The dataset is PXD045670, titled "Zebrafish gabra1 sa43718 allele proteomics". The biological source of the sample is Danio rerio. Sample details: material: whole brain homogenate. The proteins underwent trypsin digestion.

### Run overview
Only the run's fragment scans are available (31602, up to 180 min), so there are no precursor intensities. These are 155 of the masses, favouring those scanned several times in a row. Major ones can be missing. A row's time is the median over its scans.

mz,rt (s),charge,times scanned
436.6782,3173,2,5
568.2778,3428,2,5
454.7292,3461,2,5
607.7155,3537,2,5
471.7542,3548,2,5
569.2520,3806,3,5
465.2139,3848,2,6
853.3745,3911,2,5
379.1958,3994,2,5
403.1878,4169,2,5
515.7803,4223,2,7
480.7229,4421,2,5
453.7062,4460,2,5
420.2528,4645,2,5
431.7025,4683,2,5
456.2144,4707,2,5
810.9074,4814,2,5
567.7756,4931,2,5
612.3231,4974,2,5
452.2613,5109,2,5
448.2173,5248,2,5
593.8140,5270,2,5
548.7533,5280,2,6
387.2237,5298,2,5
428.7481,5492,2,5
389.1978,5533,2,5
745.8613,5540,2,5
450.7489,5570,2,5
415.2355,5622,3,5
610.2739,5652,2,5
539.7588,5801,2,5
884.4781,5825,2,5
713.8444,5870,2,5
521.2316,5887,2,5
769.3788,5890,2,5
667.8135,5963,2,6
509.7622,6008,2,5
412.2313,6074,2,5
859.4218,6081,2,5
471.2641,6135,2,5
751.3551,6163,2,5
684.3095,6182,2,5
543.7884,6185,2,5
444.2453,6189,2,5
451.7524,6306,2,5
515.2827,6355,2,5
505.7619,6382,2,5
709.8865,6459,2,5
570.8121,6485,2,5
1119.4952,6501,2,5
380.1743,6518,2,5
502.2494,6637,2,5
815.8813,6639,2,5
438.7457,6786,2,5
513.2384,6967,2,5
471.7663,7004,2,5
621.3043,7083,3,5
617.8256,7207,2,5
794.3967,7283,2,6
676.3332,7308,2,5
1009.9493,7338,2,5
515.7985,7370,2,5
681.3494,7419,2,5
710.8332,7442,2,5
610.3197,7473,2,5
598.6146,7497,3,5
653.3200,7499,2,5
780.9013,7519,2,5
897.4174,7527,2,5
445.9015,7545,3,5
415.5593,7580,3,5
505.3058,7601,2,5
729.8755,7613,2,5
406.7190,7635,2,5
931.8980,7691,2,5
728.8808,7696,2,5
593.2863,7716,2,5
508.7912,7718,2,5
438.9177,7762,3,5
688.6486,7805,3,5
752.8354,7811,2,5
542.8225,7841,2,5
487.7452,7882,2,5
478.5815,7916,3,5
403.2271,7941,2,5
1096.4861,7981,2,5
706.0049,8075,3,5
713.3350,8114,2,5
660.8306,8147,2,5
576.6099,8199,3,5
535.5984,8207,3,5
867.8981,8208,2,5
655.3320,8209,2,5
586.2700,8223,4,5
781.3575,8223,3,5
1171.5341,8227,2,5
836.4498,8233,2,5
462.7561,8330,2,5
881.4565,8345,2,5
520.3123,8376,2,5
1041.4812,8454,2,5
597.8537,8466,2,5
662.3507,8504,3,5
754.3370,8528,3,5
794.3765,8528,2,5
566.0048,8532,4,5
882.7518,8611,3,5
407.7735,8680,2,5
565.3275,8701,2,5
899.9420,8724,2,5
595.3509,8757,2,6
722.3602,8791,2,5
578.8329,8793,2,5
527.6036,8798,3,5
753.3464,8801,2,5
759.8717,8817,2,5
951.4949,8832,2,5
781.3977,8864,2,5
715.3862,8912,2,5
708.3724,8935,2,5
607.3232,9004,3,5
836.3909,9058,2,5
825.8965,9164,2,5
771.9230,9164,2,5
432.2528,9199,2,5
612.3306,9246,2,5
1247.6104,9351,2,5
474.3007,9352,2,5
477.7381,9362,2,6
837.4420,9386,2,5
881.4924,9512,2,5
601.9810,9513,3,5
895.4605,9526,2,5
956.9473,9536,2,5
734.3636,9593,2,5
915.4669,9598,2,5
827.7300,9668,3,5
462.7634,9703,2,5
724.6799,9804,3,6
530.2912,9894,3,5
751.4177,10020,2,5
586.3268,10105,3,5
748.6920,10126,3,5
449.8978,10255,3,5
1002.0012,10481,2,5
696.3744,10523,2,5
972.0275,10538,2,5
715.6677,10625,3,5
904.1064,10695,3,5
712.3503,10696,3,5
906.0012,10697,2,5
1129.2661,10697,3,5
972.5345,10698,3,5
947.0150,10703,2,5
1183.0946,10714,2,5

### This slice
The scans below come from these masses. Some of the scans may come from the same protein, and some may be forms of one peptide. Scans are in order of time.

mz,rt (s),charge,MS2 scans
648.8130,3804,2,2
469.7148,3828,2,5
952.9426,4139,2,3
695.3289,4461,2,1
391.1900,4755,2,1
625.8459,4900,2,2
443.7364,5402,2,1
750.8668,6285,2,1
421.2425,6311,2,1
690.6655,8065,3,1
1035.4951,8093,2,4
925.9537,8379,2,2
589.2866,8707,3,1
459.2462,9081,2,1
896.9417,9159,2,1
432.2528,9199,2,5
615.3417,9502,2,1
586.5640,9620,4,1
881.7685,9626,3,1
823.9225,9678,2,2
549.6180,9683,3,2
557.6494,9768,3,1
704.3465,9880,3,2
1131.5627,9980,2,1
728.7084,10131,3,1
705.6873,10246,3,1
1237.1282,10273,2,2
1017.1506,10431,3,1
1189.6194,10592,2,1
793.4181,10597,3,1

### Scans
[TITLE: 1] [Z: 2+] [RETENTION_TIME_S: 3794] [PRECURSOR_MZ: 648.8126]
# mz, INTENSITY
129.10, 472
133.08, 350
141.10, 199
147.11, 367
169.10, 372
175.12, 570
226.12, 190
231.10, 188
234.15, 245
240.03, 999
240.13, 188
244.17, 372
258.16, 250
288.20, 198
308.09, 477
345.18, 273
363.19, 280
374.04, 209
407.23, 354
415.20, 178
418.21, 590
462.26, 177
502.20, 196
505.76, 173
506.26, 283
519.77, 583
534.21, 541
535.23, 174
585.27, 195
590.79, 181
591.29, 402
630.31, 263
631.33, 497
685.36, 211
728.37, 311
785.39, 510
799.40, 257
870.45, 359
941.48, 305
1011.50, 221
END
Peptide: EEPAANANANAPK
How sure: 0.99
Peak annotations: [(147.11, "y1"), (244.17, "y2"), (685.36, "y7"), (799.40, "y8"), (870.45, "y9"), (941.48, "y10"), (519.77, "y11^2"), (129.10, "y1-18"), (231.10, "a2"), (240.13, "internal-PAA")]

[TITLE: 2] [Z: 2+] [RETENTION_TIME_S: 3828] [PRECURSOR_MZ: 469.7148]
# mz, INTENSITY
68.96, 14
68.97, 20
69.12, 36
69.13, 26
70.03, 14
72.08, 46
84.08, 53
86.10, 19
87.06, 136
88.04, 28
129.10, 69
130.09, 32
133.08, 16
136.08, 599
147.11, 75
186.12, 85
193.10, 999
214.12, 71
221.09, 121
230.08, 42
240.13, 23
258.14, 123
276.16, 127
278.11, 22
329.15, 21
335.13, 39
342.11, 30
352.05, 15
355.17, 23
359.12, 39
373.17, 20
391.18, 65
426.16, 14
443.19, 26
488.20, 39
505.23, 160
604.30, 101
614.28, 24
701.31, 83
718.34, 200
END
Peptide: GYNVNDEK
How sure: 0.99
Peak annotations: [(147.11, "y1"), (276.16, "y2"), (391.18, "y3"), (505.23, "y4"), (604.30, "y5"), (718.34, "y6"), (221.09, "b2"), (335.13, "b3"), (129.10, "y1-18"), (130.09, "y1-17"), (258.14, "y2-18"), (373.17, "y3-18"), (488.20, "y4-17"), (701.31, "y6-17"), (193.10, "a2"), (186.12, "internal-NV-28"), (214.12, "internal-NV"), (230.08, "internal-ND"), (278.11, "internal-YN"), (329.15, "internal-VND"), (359.12, "internal-NDE"), (443.19, "internal-NVND"), (72.08, "imm. V"), (84.08, "imm. K-17"), (87.06, "imm. N"), (88.04, "imm. D"), (136.08, "imm. Y")]

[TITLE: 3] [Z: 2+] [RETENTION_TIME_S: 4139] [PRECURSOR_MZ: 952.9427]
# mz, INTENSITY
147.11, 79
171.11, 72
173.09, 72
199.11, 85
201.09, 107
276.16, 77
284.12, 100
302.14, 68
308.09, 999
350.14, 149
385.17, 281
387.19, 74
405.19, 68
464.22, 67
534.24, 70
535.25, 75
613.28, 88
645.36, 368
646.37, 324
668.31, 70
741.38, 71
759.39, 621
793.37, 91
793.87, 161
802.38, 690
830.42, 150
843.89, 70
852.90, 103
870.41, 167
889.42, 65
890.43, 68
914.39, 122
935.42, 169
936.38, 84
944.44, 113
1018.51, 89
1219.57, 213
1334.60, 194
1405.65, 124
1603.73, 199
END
Peptide: EATPTADSNSTAPKEEEK
How sure: 0.99
Peak annotations: [(147.11, "y1"), (276.16, "y2"), (405.19, "y3"), (534.24, "y4"), (759.39, "y6"), (830.42, "y7"), (1018.51, "y9"), (1219.57, "y11"), (1334.60, "y12"), (1405.65, "y13"), (1603.73, "y15"), (802.38, "y15^2"), (852.90, "y16^2"), (201.09, "b2"), (302.14, "b3"), (387.19, "y3-18"), (741.38, "y6-18"), (793.37, "y15-18^2"), (793.87, "y15-17^2"), (843.89, "y16-18^2"), (284.12, "b3-18"), (173.09, "a2"), (944.44, "prec-17^2"), (171.11, "internal-TP-28"), (199.11, "internal-TP"), (385.17, "internal-PTAD"), (613.28, "internal-PKEEE")]

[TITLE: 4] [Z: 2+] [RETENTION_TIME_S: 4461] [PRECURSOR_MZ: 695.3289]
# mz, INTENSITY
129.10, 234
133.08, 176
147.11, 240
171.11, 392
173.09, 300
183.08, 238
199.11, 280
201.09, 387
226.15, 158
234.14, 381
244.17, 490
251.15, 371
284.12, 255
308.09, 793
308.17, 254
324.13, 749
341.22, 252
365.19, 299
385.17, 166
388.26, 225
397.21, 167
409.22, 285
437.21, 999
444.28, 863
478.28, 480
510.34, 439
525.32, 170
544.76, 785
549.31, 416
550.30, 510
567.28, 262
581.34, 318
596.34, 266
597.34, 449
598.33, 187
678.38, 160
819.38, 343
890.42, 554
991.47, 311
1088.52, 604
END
Relative to scan 3, the neutral mass is about 515.23 Da lighter. Shared peaks include that scan's b2 and y1. Shifted by that mass, divided by the ion's charge: scan 3's y6 to 244.17 (y2 here), y12 to 819.38 (y8 here), y13 to 890.42 (y9 here), y15 to 1088.52 (y11 here), y15^2 to 544.76 (y11^2 here).
Peptide: EATPTADSNSTAPK
How sure: 0.99
Peak annotations: [(147.11, "y1"), (244.17, "y2"), (819.38, "y8"), (890.42, "y9"), (991.47, "y10"), (1088.52, "y11"), (544.76, "y11^2"), (201.09, "b2"), (129.10, "y1-18"), (226.15, "y2-18"), (183.08, "b2-18"), (284.12, "b3-18"), (173.09, "a2"), (385.17, "internal-PTAD")]

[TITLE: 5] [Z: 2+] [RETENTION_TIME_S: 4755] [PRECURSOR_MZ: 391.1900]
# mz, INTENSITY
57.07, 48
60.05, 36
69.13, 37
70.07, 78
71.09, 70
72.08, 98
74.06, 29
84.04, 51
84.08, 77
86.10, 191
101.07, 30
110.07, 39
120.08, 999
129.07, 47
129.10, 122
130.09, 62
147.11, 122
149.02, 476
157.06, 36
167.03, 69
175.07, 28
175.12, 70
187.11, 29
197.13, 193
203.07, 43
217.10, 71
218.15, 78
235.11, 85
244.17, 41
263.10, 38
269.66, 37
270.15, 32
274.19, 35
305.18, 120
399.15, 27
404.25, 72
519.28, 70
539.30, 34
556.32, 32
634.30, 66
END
Peptide: FDDVSAK
How sure: 0.99
Peak annotations: [(147.11, "y1"), (218.15, "y2"), (305.18, "y3"), (404.25, "y4"), (519.28, "y5"), (634.30, "y6"), (263.10, "b2"), (129.10, "y1-18"), (130.09, "y1-17"), (235.11, "a2"), (187.11, "internal-VS"), (60.05, "imm. S"), (72.08, "imm. V"), (84.08, "imm. K-17"), (120.08, "imm. F")]

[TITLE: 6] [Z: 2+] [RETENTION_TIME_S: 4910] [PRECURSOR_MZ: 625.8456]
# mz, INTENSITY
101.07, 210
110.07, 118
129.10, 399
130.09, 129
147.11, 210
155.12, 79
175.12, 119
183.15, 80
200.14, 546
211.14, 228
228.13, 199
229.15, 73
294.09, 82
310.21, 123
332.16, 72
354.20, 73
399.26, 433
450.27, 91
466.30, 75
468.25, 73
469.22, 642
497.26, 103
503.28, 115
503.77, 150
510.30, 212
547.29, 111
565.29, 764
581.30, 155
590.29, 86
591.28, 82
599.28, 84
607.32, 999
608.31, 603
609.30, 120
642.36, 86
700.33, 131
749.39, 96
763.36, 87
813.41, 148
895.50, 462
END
Peptide: NIQPGVSHATVK
How sure: 0.90
Peak annotations: [(147.11, "y1"), (642.36, "y6"), (895.50, "y9"), (228.13, "b2"), (129.10, "y1-18"), (130.09, "y1-17"), (229.15, "y2-17"), (503.28, "y10-18^2"), (503.77, "y10-17^2"), (200.14, "a2"), (101.07, "imm. Q"), (110.07, "imm. H")]

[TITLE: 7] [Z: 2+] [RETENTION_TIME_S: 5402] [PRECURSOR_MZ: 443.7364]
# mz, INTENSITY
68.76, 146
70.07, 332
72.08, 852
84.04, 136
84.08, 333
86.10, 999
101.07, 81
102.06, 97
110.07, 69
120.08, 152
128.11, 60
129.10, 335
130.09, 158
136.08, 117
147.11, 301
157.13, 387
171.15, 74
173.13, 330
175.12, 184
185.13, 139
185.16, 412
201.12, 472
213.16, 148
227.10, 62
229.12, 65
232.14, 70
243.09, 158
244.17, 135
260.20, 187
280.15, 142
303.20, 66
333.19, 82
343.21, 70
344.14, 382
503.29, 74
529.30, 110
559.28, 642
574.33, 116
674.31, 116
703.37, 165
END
Peptide: VLDPETGR
How sure: 0.99
Peak annotations: [(175.12, "y1"), (232.14, "y2"), (333.19, "y3"), (559.28, "y5"), (280.15, "y5^2"), (674.31, "y6"), (213.16, "b2"), (185.16, "a2"), (201.12, "internal-LD-28"), (227.10, "internal-PE"), (229.12, "internal-LD"), (70.07, "imm. P"), (72.08, "imm. V"), (84.04, "imm. E-18"), (86.10, "imm. L/I"), (102.06, "imm. E")]

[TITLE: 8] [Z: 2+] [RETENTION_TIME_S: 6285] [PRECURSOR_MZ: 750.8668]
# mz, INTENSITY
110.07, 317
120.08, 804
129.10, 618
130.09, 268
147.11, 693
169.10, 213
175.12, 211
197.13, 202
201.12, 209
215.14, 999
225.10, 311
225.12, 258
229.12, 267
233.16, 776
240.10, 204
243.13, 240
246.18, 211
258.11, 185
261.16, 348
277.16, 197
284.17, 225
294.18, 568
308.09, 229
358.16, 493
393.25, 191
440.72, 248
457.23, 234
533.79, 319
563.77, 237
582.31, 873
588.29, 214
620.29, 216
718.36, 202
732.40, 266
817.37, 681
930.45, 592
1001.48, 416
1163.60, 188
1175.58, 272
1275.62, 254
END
Peptide: ELEQALSTDTEHK
How sure: 0.90
Peak annotations: [(147.11, "y1"), (284.17, "y2"), (817.37, "y7"), (930.45, "y8"), (1001.48, "y9"), (243.13, "b2"), (129.10, "y1-18"), (130.09, "y1-17"), (225.12, "b2-18"), (215.14, "a2"), (110.07, "imm. H")]

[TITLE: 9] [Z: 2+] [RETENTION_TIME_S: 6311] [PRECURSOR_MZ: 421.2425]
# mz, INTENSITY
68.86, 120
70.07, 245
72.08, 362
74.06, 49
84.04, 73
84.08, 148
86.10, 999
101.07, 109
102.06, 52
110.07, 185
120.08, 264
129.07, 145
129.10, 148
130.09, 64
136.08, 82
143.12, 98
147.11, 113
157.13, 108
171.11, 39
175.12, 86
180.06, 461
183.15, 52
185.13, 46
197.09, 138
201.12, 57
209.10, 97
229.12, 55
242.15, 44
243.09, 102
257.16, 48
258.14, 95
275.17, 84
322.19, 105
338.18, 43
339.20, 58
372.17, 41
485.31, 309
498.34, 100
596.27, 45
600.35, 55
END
Peptide: AGLDPIQK
How sure: 0.99
Peak annotations: [(147.11, "y1"), (275.17, "y2"), (485.31, "y4"), (129.07, "b2"), (242.15, "b3"), (129.10, "y1-18"), (130.09, "y1-17"), (257.16, "y2-18"), (258.14, "y2-17"), (101.07, "a2"), (339.20, "internal-PIQ"), (70.07, "imm. P"), (84.04, "imm. Q-17"), (84.08, "imm. K-17"), (86.10, "imm. L/I")]

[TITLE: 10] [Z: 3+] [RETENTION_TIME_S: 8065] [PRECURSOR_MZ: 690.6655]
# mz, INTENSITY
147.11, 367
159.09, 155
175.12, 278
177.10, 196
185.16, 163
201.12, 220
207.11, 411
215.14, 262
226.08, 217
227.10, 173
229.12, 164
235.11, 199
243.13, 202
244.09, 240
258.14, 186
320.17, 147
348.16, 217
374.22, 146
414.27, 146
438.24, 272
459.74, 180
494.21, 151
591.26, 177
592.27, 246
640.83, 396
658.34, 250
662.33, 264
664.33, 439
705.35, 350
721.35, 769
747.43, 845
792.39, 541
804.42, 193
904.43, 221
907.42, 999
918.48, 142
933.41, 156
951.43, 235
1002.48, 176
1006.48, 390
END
Peptide: AYSSQTGAAGGLVDAGPEYQK
How sure: 0.90
Peak annotations: [(147.11, "y1"), (438.24, "y3"), (664.33, "y5"), (721.35, "y6"), (792.39, "y7"), (907.42, "y8"), (1006.48, "y9"), (235.11, "b2"), (258.14, "y2-17"), (933.41, "b11-18"), (207.11, "a2"), (227.10, "internal-PE"), (244.09, "internal-DAG")]

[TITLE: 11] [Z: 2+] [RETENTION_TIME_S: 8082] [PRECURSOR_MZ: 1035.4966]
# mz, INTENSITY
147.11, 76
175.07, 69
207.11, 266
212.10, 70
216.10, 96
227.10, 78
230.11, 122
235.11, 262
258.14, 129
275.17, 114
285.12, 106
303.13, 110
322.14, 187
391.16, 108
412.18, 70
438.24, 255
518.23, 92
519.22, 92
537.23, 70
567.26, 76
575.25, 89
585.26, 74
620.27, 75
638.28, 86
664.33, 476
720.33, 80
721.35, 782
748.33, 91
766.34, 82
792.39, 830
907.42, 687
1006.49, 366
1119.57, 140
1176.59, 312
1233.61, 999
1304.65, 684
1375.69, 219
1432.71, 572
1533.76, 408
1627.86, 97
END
The same neutral mass as scan 10, in a different charge state and at about the same time. Shared peaks include that scan's b2, y1, y3, y5, y6, y7, y8 and y9.
Peptide: AYSSQTGAAGGLVDAGPEYQK
How sure: 0.99
Peak annotations: [(147.11, "y1"), (275.17, "y2"), (438.24, "y3"), (664.33, "y5"), (721.35, "y6"), (792.39, "y7"), (907.42, "y8"), (1006.49, "y9"), (1119.57, "y10"), (1176.59, "y11"), (1233.61, "y12"), (1304.65, "y13"), (1375.69, "y14"), (1432.71, "y15"), (1533.76, "y16"), (235.11, "b2"), (322.14, "b3"), (537.23, "b5"), (638.28, "b6"), (766.34, "b8"), (258.14, "y2-17"), (391.16, "b4-18"), (519.22, "b5-18"), (620.27, "b6-18"), (748.33, "b8-18"), (207.11, "a2"), (175.07, "internal-SS"), (212.10, "internal-QT-18"), (216.10, "internal-SQ"), (227.10, "internal-PE"), (230.11, "internal-QT"), (285.12, "internal-SSQ-18"), (303.13, "internal-SSQ"), (518.23, "internal-PEYQ")]

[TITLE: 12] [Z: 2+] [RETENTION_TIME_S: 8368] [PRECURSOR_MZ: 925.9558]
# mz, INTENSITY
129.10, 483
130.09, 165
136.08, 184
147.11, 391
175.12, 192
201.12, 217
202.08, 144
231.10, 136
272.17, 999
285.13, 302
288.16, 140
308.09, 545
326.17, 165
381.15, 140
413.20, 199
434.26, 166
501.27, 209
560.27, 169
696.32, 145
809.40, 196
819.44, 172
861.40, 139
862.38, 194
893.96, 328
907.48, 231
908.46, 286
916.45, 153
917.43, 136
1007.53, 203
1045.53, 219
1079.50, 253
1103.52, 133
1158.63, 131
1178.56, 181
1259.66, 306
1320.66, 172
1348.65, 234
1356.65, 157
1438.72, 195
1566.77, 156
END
Peptide: NSGM(+15.99)SVTLHVLGEEAYK
How sure: 0.99
Peak annotations: [(147.11, "y1"), (696.32, "y6"), (809.40, "y7"), (908.46, "y8"), (1045.53, "y9"), (1158.63, "y10"), (1259.66, "y11"), (202.08, "b2"), (129.10, "y1-18"), (130.09, "y1-17"), (893.96, "prec-64^2"), (917.43, "prec-17^2"), (288.16, "internal-SVT"), (136.08, "imm. Y")]

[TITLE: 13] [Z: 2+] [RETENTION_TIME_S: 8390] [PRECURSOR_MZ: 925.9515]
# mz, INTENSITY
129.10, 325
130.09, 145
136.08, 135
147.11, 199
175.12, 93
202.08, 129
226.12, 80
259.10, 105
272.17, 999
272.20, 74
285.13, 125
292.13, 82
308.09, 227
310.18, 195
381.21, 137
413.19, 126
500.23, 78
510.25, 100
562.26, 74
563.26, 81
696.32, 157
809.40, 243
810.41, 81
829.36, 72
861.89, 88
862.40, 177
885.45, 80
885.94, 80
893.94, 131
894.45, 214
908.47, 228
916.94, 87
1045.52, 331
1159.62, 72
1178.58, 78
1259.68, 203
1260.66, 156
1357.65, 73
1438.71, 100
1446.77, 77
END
Same precursor as scan 12 and at about the same time. Recurring here: that scan's b2, y1, y6, y7, y8, y9 and y11.
Peptide: NSGM(+15.99)SVTLHVLGEEAYK
How sure: 0.99
Peak annotations: [(147.11, "y1"), (310.18, "y2"), (381.21, "y3"), (510.25, "y4"), (696.32, "y6"), (809.40, "y7"), (908.47, "y8"), (1045.52, "y9"), (1259.68, "y11"), (202.08, "b2"), (259.10, "b3"), (129.10, "y1-18"), (130.09, "y1-17"), (916.94, "prec-18^2"), (136.08, "imm. Y")]

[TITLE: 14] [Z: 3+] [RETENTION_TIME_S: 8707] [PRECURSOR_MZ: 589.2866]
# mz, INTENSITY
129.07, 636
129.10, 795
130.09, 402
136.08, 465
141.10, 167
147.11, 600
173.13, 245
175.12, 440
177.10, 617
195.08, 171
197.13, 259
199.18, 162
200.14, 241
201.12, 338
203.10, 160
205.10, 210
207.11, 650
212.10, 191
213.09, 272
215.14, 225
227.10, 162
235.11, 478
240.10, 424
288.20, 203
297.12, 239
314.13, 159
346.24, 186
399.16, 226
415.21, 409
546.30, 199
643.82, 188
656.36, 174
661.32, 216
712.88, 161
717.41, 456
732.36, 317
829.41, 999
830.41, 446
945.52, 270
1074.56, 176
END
Peptide: EQGFETEDIEEIAKK
How sure: 0.90
Peak annotations: [(147.11, "y1"), (346.24, "y3"), (717.41, "y6"), (945.52, "y8"), (1074.56, "y9"), (129.10, "y1-18"), (130.09, "y1-17"), (643.82, "y11-18^2"), (240.10, "b2-18"), (297.12, "b3-18")]

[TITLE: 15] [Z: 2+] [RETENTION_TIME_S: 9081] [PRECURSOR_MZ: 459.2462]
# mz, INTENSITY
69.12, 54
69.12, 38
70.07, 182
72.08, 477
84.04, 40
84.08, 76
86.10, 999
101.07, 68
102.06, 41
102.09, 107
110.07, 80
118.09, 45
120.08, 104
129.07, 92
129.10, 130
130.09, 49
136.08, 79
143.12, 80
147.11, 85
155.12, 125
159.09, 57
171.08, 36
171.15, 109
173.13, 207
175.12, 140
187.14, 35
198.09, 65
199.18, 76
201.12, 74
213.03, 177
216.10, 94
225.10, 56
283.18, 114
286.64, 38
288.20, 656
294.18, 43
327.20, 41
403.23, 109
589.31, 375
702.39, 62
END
Peptide: AGSIWDLR
How sure: 0.99
Peak annotations: [(175.12, "y1"), (288.20, "y2"), (403.23, "y3"), (589.31, "y4"), (702.39, "y5"), (129.07, "b2"), (216.10, "b3"), (286.64, "y4-17^2"), (198.09, "b3-18"), (101.07, "a2"), (173.13, "internal-SI-28"), (201.12, "internal-SI"), (86.10, "imm. L/I"), (159.09, "imm. W")]

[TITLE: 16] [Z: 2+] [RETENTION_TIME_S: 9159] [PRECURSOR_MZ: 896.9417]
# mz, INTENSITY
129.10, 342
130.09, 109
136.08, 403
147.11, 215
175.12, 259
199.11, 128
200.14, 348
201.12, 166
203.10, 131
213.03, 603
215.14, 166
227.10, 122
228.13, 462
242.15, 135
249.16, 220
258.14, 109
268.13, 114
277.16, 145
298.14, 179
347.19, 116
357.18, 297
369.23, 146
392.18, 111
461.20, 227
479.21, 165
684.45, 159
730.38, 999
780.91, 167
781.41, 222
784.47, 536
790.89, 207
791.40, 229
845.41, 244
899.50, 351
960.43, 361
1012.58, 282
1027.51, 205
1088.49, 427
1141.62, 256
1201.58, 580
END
Peptide: LYDSILQDDPTNTAAR
How sure: 0.99
Peak annotations: [(175.12, "y1"), (730.38, "y7"), (845.41, "y8"), (960.43, "y9"), (1088.49, "y10"), (1201.58, "y11"), (277.16, "b2"), (392.18, "b3"), (479.21, "b4"), (461.20, "b4-18"), (249.16, "a2"), (357.18, "internal-LQD"), (136.08, "imm. Y")]

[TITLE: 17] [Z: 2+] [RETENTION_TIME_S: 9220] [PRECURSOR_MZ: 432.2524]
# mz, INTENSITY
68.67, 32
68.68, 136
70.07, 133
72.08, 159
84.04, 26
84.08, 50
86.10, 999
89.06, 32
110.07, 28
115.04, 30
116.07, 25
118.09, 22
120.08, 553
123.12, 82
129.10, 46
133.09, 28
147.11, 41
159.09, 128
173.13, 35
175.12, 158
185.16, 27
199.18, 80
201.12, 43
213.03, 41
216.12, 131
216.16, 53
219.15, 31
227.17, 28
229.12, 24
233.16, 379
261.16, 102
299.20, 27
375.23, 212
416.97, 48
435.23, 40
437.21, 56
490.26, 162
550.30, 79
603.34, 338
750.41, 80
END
Peptide: LFLDSIR
How sure: 0.99
Peak annotations: [(175.12, "y1"), (375.23, "y3"), (490.26, "y4"), (603.34, "y5"), (750.41, "y6"), (261.16, "b2"), (233.16, "a2"), (173.13, "internal-SI-28"), (201.12, "internal-SI"), (229.12, "internal-LD"), (86.10, "imm. L/I"), (120.08, "imm. F")]

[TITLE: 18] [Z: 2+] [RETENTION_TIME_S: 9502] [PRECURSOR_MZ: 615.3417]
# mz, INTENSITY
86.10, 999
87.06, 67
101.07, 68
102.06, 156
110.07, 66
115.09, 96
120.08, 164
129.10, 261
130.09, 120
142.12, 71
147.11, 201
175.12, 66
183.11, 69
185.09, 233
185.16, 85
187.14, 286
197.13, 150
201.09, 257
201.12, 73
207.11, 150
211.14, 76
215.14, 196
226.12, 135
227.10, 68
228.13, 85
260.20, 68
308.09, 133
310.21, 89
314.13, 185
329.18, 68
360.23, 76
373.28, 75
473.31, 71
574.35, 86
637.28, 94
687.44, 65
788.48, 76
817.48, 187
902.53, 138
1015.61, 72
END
Peptide: (+42.01)-AAEVNGSSVLLK
How sure: 0.99
Peak annotations: [(147.11, "y1"), (260.20, "y2"), (373.28, "y3"), (817.48, "y8"), (185.09, "b2"), (314.13, "b3"), (129.10, "y1-18"), (130.09, "y1-17"), (86.10, "imm. L/I"), (87.06, "imm. N"), (102.06, "imm. E")]
Probable second peptide in the scan: ITLNTLTLNVK, charge 2, m/z 615.38; its peaks: b2 215.14, y3 360.23, y4 473.31, y5 574.35, y6 687.44, y7 788.48, y8 902.53, y9 1015.61

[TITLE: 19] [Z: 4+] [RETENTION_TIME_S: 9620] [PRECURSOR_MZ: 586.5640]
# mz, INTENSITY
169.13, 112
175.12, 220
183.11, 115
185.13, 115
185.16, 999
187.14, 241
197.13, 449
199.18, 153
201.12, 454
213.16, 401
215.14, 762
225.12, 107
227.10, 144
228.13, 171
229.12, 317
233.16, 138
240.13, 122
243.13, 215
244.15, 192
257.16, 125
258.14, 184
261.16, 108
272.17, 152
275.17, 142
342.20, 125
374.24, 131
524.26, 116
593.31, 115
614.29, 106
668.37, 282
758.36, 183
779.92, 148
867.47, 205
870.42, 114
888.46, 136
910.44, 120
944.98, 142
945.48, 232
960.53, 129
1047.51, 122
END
Peptide: LVEINSENVEHLVHDQIVQK
How sure: 0.90
Peak annotations: [(275.17, "y2"), (374.24, "y3"), (867.47, "y7"), (779.92, "y13^2"), (944.98, "y16^2"), (213.16, "b2"), (342.20, "b3"), (257.16, "y2-18"), (258.14, "y2-17"), (185.16, "a2"), (945.48, "y16^2+i")]

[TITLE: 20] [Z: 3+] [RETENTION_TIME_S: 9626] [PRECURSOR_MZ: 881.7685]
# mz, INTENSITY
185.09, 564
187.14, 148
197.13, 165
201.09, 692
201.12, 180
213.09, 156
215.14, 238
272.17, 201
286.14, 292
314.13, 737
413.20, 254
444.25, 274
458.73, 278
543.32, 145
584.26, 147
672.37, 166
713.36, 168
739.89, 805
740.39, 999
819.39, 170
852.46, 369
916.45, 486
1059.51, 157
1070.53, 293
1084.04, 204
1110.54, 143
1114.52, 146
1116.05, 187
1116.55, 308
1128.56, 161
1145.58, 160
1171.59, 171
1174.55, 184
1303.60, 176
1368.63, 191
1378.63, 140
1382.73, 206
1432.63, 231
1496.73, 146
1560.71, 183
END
Compared with scan 18, the neutral mass is about 1413.61 Da heavier. Shared peaks include scan 18's b2 and b3. Moved by the same mass: that scan's y1 to 1560.71 (y13 here).
Peptide: (+42.01)-AAEVNGSSVLLKEEEEPM(+15.99)EVTAPR
How sure: 0.99
Peak annotations: [(272.17, "y2"), (444.25, "y4"), (543.32, "y5"), (672.37, "y6"), (819.39, "y7"), (916.45, "y8"), (458.73, "y8^2"), (1174.55, "y10"), (1303.60, "y11"), (1432.63, "y12"), (1560.71, "y13"), (1116.05, "y20^2"), (185.09, "b2"), (314.13, "b3"), (413.20, "b4"), (584.26, "b6"), (852.46, "y8-64"), (1110.54, "y10-64"), (1368.63, "y12-64"), (1496.73, "y13-64"), (1084.04, "y20-64^2"), (286.14, "a3"), (201.09, "internal-AE"), (201.12, "internal-VT"), (1116.55, "y20^2+i")]

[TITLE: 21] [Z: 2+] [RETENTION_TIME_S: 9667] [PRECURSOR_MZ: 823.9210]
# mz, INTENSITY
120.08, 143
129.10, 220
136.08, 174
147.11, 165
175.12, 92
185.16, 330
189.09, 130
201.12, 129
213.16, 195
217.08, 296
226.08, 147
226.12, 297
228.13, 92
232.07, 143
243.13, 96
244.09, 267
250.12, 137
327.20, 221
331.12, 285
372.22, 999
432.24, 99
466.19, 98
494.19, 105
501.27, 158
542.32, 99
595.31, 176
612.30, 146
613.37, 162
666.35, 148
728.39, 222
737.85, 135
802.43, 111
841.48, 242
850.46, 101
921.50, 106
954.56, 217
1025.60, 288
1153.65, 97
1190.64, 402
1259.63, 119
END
Peptide: SENYQALLDAGLPQK
How sure: 0.99
Peak annotations: [(147.11, "y1"), (372.22, "y3"), (542.32, "y5"), (613.37, "y6"), (728.39, "y7"), (841.48, "y8"), (954.56, "y9"), (1025.60, "y10"), (1153.65, "y11"), (217.08, "b2"), (331.12, "b3"), (494.19, "b4"), (129.10, "y1-18"), (189.09, "a2"), (466.19, "a4"), (226.08, "internal-EN-18"), (226.12, "internal-PQ"), (244.09, "internal-EN"), (136.08, "imm. Y")]
Probable second peptide in the scan: VINEPTAAALAYGLDK, charge 2, m/z 823.44; its peaks: b2 213.16, b3 327.20, y4 432.24, y5 595.31, y6 666.35, y8 850.46, y9 921.50, y12 1190.64

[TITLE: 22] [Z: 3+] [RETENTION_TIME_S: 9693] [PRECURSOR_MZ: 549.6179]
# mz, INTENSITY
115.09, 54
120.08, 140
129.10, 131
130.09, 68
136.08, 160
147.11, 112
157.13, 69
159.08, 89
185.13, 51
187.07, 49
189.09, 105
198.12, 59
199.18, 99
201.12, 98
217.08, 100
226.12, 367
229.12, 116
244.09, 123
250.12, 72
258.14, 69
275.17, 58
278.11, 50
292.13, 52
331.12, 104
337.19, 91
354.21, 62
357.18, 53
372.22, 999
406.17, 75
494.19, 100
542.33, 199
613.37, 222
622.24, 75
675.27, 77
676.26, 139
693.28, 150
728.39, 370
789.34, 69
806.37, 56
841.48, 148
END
Same neutral mass as scan 21, in a different charge state and at about the same time. The peaks in common include scan 21's b3, b4, y1, y3, y5, y6, y7 and y8.
Peptide: SENYQALLDAGLPQK
How sure: 0.99
Peak annotations: [(147.11, "y1"), (275.17, "y2"), (372.22, "y3"), (542.33, "y5"), (613.37, "y6"), (728.39, "y7"), (841.48, "y8"), (217.08, "b2"), (331.12, "b3"), (494.19, "b4"), (622.24, "b5"), (693.28, "b6"), (806.37, "b7"), (129.10, "y1-18"), (130.09, "y1-17"), (258.14, "y2-17"), (354.21, "y3-18"), (675.27, "b6-18"), (676.26, "b6-17"), (789.34, "b7-17"), (189.09, "a2"), (157.13, "internal-AL-28"), (159.08, "internal-DA-28"), (185.13, "internal-AL"), (187.07, "internal-DA"), (198.12, "internal-PQ-28"), (201.12, "internal-LD-28"), (226.12, "internal-PQ"), (229.12, "internal-LD"), (244.09, "internal-EN"), (250.12, "internal-NY-28"), (278.11, "internal-NY"), (292.13, "internal-YQ"), (357.18, "internal-LDAG"), (406.17, "internal-NYQ"), (136.08, "imm. Y")]

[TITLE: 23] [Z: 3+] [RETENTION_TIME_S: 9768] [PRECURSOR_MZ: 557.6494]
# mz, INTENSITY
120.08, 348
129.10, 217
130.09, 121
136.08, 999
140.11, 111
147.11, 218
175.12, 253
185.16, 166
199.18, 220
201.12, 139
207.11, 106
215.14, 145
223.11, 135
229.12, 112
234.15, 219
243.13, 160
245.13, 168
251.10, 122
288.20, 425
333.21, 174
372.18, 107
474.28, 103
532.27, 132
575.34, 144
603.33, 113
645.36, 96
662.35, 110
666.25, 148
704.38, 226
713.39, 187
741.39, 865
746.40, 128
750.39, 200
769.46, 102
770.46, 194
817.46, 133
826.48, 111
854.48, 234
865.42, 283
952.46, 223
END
Peptide: LIRGDGEILEEIVSK
How sure: 0.99
Peak annotations: [(147.11, "y1"), (234.15, "y2"), (333.21, "y3"), (575.34, "y5"), (704.38, "y6"), (817.46, "y7"), (741.39, "b7"), (854.48, "b8"), (129.10, "y1-18"), (130.09, "y1-17"), (215.14, "y4-17^2"), (199.18, "a2"), (713.39, "a7"), (826.48, "a8"), (372.18, "internal-LEE")]
Probable second peptide in the scan: DYSHYYVTIEDLR, charge 3, m/z 558.60; its peaks: y1 175.12, y2 288.20, y4 532.27, y5 645.36, b5 666.25, y6 746.40

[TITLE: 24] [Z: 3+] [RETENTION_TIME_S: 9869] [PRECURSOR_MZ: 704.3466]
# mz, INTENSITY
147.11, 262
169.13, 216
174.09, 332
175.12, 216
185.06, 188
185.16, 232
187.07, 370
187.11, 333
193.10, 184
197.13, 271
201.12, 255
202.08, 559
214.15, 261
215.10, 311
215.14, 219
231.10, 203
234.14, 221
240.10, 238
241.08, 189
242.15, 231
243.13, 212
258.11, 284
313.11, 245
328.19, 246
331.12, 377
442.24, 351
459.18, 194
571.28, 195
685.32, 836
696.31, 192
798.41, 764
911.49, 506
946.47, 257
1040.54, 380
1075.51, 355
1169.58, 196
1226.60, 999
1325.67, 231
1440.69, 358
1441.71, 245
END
Peptide: NSEQIVDVGEELINEHASK
How sure: 0.99
Peak annotations: [(147.11, "y1"), (234.14, "y2"), (442.24, "y4"), (571.28, "y5"), (685.32, "y6"), (798.41, "y7"), (911.49, "y8"), (1040.54, "y9"), (1169.58, "y10"), (1226.60, "y11"), (1325.67, "y12"), (1440.69, "y13"), (202.08, "b2"), (331.12, "b3"), (459.18, "b4"), (946.47, "y17-18^2"), (185.06, "b2-17"), (313.11, "b3-18"), (174.09, "a2"), (187.07, "internal-GE"), (187.11, "internal-VD-28"), (214.15, "internal-QI-28"), (215.10, "internal-VD"), (215.14, "internal-EL-28"), (240.10, "internal-EQ-18"), (242.15, "internal-QI"), (243.13, "internal-EL"), (258.11, "internal-EQ"), (328.19, "internal-IVD")]

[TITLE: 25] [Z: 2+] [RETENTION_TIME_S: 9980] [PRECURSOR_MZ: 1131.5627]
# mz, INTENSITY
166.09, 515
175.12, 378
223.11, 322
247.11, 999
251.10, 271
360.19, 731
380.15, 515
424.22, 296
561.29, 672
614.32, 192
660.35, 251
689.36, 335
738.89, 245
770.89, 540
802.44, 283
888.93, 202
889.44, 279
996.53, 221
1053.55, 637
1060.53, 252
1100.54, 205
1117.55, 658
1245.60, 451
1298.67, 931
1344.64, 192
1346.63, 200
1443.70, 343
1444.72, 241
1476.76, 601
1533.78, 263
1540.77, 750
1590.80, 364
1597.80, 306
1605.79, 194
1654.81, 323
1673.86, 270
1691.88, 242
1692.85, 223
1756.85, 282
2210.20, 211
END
Peptide: VM(+15.99)LFTGGPPTQGPGM(+15.99)VVGDELK
How sure: 0.99
Peak annotations: [(561.29, "y5"), (660.35, "y6"), (1060.53, "y10"), (1117.55, "y11"), (1245.60, "y12"), (1443.70, "y14"), (1540.77, "y15"), (770.89, "y15^2"), (1597.80, "y16"), (1654.81, "y17"), (247.11, "b2"), (360.19, "b3"), (889.44, "y8-17"), (1100.54, "y11-17"), (1476.76, "y15-64"), (1533.78, "y16-64"), (424.22, "internal-PPTQ")]

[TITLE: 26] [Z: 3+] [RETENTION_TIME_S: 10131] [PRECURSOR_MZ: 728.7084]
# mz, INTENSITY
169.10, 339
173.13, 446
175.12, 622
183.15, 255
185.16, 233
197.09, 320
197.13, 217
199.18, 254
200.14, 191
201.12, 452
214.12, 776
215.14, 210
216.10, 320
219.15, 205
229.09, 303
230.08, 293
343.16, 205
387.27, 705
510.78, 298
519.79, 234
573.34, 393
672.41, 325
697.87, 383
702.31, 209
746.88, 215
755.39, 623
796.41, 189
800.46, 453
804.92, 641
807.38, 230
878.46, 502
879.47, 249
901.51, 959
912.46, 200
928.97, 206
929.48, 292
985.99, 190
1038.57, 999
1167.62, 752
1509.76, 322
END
Peptide: VNNTFVDNLEHTQVADLVR
How sure: 0.99
Peak annotations: [(175.12, "y1"), (387.27, "y3"), (573.34, "y5"), (672.41, "y6"), (800.46, "y7"), (901.51, "y8"), (1038.57, "y9"), (519.79, "y9^2"), (1167.62, "y10"), (697.87, "y12^2"), (1509.76, "y13"), (755.39, "y13^2"), (804.92, "y14^2"), (878.46, "y15^2"), (928.97, "y16^2"), (985.99, "y17^2"), (214.12, "b2"), (510.78, "y9-18^2"), (746.88, "y13-17^2"), (796.41, "y14-17^2"), (197.09, "b2-17"), (216.10, "internal-NT"), (229.09, "internal-NN"), (230.08, "internal-DN"), (343.16, "internal-DNL")]

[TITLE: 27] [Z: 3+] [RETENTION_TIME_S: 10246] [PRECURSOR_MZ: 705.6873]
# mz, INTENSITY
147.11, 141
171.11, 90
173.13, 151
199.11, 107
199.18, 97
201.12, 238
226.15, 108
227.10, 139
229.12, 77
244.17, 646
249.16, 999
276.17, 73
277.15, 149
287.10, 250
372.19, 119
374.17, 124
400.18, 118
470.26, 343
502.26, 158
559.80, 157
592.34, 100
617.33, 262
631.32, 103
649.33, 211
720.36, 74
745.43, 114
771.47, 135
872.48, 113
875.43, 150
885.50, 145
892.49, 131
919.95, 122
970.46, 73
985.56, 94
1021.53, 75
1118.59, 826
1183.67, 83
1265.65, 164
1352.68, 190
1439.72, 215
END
Peptide: LYGGGDLSSFPEFKFPEPK
How sure: 0.99
Peak annotations: [(147.11, "y1"), (244.17, "y2"), (470.26, "y4"), (617.33, "y5"), (745.43, "y6"), (892.49, "y7"), (1021.53, "y8"), (1118.59, "y9"), (559.80, "y9^2"), (1265.65, "y10"), (1352.68, "y11"), (1439.72, "y12"), (720.36, "y12^2"), (919.95, "y17^2"), (277.15, "b2"), (226.15, "y2-18"), (502.26, "y8-18^2"), (249.16, "a2"), (173.13, "internal-LS-28"), (199.11, "internal-PE-28"), (201.12, "internal-LS"), (227.10, "internal-PE"), (229.12, "internal-DL"), (276.17, "internal-FK"), (287.10, "internal-GGGD"), (374.17, "internal-FPE"), (649.33, "internal-PEFKF")]

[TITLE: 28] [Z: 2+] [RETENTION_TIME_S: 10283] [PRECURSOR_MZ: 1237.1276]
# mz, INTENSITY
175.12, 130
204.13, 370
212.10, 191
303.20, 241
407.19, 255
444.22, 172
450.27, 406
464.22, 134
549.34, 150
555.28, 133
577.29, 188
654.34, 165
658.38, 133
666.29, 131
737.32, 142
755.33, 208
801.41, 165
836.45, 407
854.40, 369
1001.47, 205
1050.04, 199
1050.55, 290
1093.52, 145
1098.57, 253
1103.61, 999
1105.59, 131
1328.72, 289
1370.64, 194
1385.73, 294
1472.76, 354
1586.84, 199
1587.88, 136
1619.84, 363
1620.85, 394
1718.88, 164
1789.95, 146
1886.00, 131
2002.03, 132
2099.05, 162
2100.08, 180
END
Peptide: YGGPPPDAVFSGPQPGIGTEVFVGK
How sure: 0.99
Peak annotations: [(204.13, "y2"), (303.20, "y3"), (450.27, "y4"), (549.34, "y5"), (836.45, "y8"), (1103.61, "y11"), (1328.72, "y13"), (1385.73, "y14"), (1472.76, "y15"), (1619.84, "y16"), (1718.88, "y17"), (1789.95, "y18"), (2002.03, "y20"), (2099.05, "y21"), (1050.04, "y21^2"), (1098.57, "y22^2"), (755.33, "b8"), (854.40, "b9"), (1001.47, "b10"), (1370.64, "b14"), (801.41, "y16-18^2"), (666.29, "b7-18"), (737.32, "b8-18"), (212.10, "internal-GGP"), (407.19, "internal-PPPD"), (555.28, "internal-PGIGTE"), (1050.55, "y21^2+i"), (1620.85, "y16+i")]

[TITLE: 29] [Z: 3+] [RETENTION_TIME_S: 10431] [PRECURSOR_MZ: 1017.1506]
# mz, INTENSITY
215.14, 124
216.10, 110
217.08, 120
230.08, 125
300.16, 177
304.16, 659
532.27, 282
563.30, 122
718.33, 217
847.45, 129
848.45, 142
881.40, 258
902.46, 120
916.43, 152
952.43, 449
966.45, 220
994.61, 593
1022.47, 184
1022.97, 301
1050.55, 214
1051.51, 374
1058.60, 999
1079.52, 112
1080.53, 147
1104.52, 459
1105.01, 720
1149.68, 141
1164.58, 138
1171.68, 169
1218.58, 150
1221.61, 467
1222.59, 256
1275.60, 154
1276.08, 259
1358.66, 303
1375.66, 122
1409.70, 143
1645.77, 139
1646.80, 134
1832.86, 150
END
Peptide: VAESLDNIFQTGESAEHGLVAYADLDER
How sure: 0.99
Peak annotations: [(304.16, "y2"), (532.27, "y4"), (718.33, "y6"), (881.40, "y7"), (952.43, "y8"), (1051.51, "y9"), (1164.58, "y10"), (1221.61, "y11"), (1358.66, "y12"), (1645.77, "y15"), (916.43, "y17^2"), (1104.52, "y20^2"), (1375.66, "y25^2"), (300.16, "b3"), (1218.58, "b11"), (1275.60, "b12"), (1022.47, "y19-17^2"), (217.08, "internal-ES"), (230.08, "internal-DN"), (1022.97, "y19-17^2+i"), (1105.01, "y20^2+i")]

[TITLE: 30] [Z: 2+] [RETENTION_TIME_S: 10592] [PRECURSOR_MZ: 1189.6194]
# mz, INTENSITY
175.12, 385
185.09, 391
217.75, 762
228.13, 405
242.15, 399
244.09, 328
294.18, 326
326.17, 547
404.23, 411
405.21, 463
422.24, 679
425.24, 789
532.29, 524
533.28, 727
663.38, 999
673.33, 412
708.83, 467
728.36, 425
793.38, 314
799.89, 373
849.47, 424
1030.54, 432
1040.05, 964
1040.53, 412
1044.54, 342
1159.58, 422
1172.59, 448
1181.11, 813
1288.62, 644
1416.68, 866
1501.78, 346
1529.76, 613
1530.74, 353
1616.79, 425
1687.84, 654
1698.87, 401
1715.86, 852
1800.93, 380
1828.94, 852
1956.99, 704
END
Peptide: ALDALREFNEEGALSVLQQFK
How sure: 0.99
Peak annotations: [(294.18, "y2"), (422.24, "y3"), (663.38, "y5"), (849.47, "y7"), (1040.05, "y18^2"), (1030.54, "b9"), (1159.58, "b10"), (1288.62, "b11"), (673.33, "b12^2"), (1416.68, "b13"), (708.83, "b13^2"), (1529.76, "b14"), (1616.79, "b15"), (1715.86, "b16"), (1828.94, "b17"), (1956.99, "b18"), (404.23, "y3-18"), (405.21, "y3-17"), (532.29, "y4-18"), (533.28, "y4-17"), (799.89, "b15-18^2"), (1501.78, "a14"), (1181.11, "prec-17^2"), (242.15, "internal-LQ"), (244.09, "internal-NE")]

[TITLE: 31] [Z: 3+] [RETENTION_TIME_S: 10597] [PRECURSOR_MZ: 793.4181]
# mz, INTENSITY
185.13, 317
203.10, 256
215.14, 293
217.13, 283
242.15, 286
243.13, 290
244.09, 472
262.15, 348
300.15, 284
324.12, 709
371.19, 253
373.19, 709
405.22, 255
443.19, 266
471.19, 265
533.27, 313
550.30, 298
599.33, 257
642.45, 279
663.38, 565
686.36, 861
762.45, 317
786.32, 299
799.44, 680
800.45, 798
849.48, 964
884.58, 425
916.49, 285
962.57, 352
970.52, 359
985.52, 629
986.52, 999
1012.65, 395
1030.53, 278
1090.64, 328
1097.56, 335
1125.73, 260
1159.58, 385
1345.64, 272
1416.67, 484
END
The same neutral mass as scan 30, in a different charge state and at about the same time. Recurring here: scan 30's b9, b10, b13, y5 and y7.
Peptide: ALDALREFNEEGALSVLQQFK
How sure: 0.99
Peak annotations: [(550.30, "y4"), (663.38, "y5"), (762.45, "y6"), (849.48, "y7"), (962.57, "y8"), (1090.64, "y10"), (1097.56, "y19^2"), (185.13, "b2"), (300.15, "b3"), (371.19, "b4"), (916.49, "b8"), (1030.53, "b9"), (1159.58, "b10"), (1345.64, "b12"), (1416.67, "b13"), (405.22, "y3-17"), (533.27, "y4-17"), (242.15, "internal-GAL")]
Probable second peptide in the scan: ETSGSLQEILLAVVK, charge 2, m/z 793.95; its peaks: y6 642.45, y8 884.58, y9 1012.65, y10 1125.73

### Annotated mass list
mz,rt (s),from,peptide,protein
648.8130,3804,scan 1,EEPAANANANAPK,basp1
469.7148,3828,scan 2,GYNVNDEK,basp1
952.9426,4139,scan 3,EATPTADSNSTAPKEEEK,basp1
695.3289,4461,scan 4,EATPTADSNSTAPK,basp1
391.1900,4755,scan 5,FDDVSAK,si:ch211-140m22.7
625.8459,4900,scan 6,NIQPGVSHATVK,pdzk1
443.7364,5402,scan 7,VLDPETGR,arl6ip4
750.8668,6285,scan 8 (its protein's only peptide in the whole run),ELEQALSTDTEHK,znf839 (rests on one peptide)
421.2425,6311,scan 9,AGLDPIQK,si:ch211-140m22.7
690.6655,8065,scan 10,AYSSQTGAAGGLVDAGPEYQK,si:ch211-140m22.7
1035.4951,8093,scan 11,AYSSQTGAAGGLVDAGPEYQK,si:ch211-140m22.7
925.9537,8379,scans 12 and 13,NSGM(+15.99)SVTLHVLGEEAYK,pdzk1
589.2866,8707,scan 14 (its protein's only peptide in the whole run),EQGFETEDIEEIAKK,adka (rests on one peptide)
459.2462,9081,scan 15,AGSIWDLR,hnrnpr
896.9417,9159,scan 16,LYDSILQDDPTNTAAR,emc2
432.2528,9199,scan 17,LFLDSIR,si:ch211-140m22.7
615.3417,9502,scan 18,(+42.01)-AAEVNGSSVLLK,hnrnpr
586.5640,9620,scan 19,LVEINSENVEHLVHDQIVQK,pdzk1
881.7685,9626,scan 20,(+42.01)-AAEVNGSSVLLKEEEEPM(+15.99)EVTAPR,hnrnpr
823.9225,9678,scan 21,SENYQALLDAGLPQK,hnrnpr
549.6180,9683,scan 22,SENYQALLDAGLPQK,hnrnpr
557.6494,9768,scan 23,LIRGDGEILEEIVSK,arl6ip4
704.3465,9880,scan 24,NSEQIVDVGEELINEHASK,emc2
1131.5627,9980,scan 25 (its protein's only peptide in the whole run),VM(+15.99)LFTGGPPTQGPGM(+15.99)VVGDELK,sec23b (rests on one peptide)
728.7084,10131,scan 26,VNNTFVDNLEHTQVADLVR,pdzk1
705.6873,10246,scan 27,LYGGGDLSSFPEFKFPEPK,si:ch211-140m22.7
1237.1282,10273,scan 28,YGGPPPDAVFSGPQPGIGTEVFVGK,hnrnpr
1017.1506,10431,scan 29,VAESLDNIFQTGESAEHGLVAYADLDER,hnrnpr
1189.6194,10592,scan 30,ALDALREFNEEGALSVLQQFK,hnrnpr
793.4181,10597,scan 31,ALDALREFNEEGALSVLQQFK,hnrnpr

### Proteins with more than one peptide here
- Scans 1, 2, 3 and 4: 4 peptides of Brain acid soluble protein 1 homolog (basp1, Q1RM09). These scans cover residues 11-18, 60-77 and 85-97 of its 197 residues.
- Scans 5, 9, 10, 11, 17 and 27: 5 peptides of ATP synthase peripheral stalk subunit F6, mitochondrial (si:ch211-140m22.7, A0A8M3B5K9). These scans cover residues 405-440 and 452-477 of its 477 residues.
- Scans 6, 12, 13, 19 and 26: 4 peptides of Pdzk1l protein (pdzk1, Q08BE7). These scans cover residues 63-98, 178-197 and 222-233 of its 559 residues.
- Scans 7 and 23: 2 peptides of ADP-ribosylation factor-like protein 6-interacting protein 4 (arl6ip4, Q502P0). These scans cover residues 171-178 and 181-195 of its 221 residues.
- Scans 15, 18, 20, 21, 22, 28, 29, 30 and 31: 7 peptides of Heterogeneous nuclear ribonucleoprotein R (hnrnpr, Q7SZC9). These scans cover residues 2-89, 152-176 and 193-200 of its 214 residues.
- Scans 16 and 24: 2 peptides of ER membrane protein complex subunit 2 (emc2, Q6TGY8). These scans cover residues 29-47 and 109-124 of its 297 residues.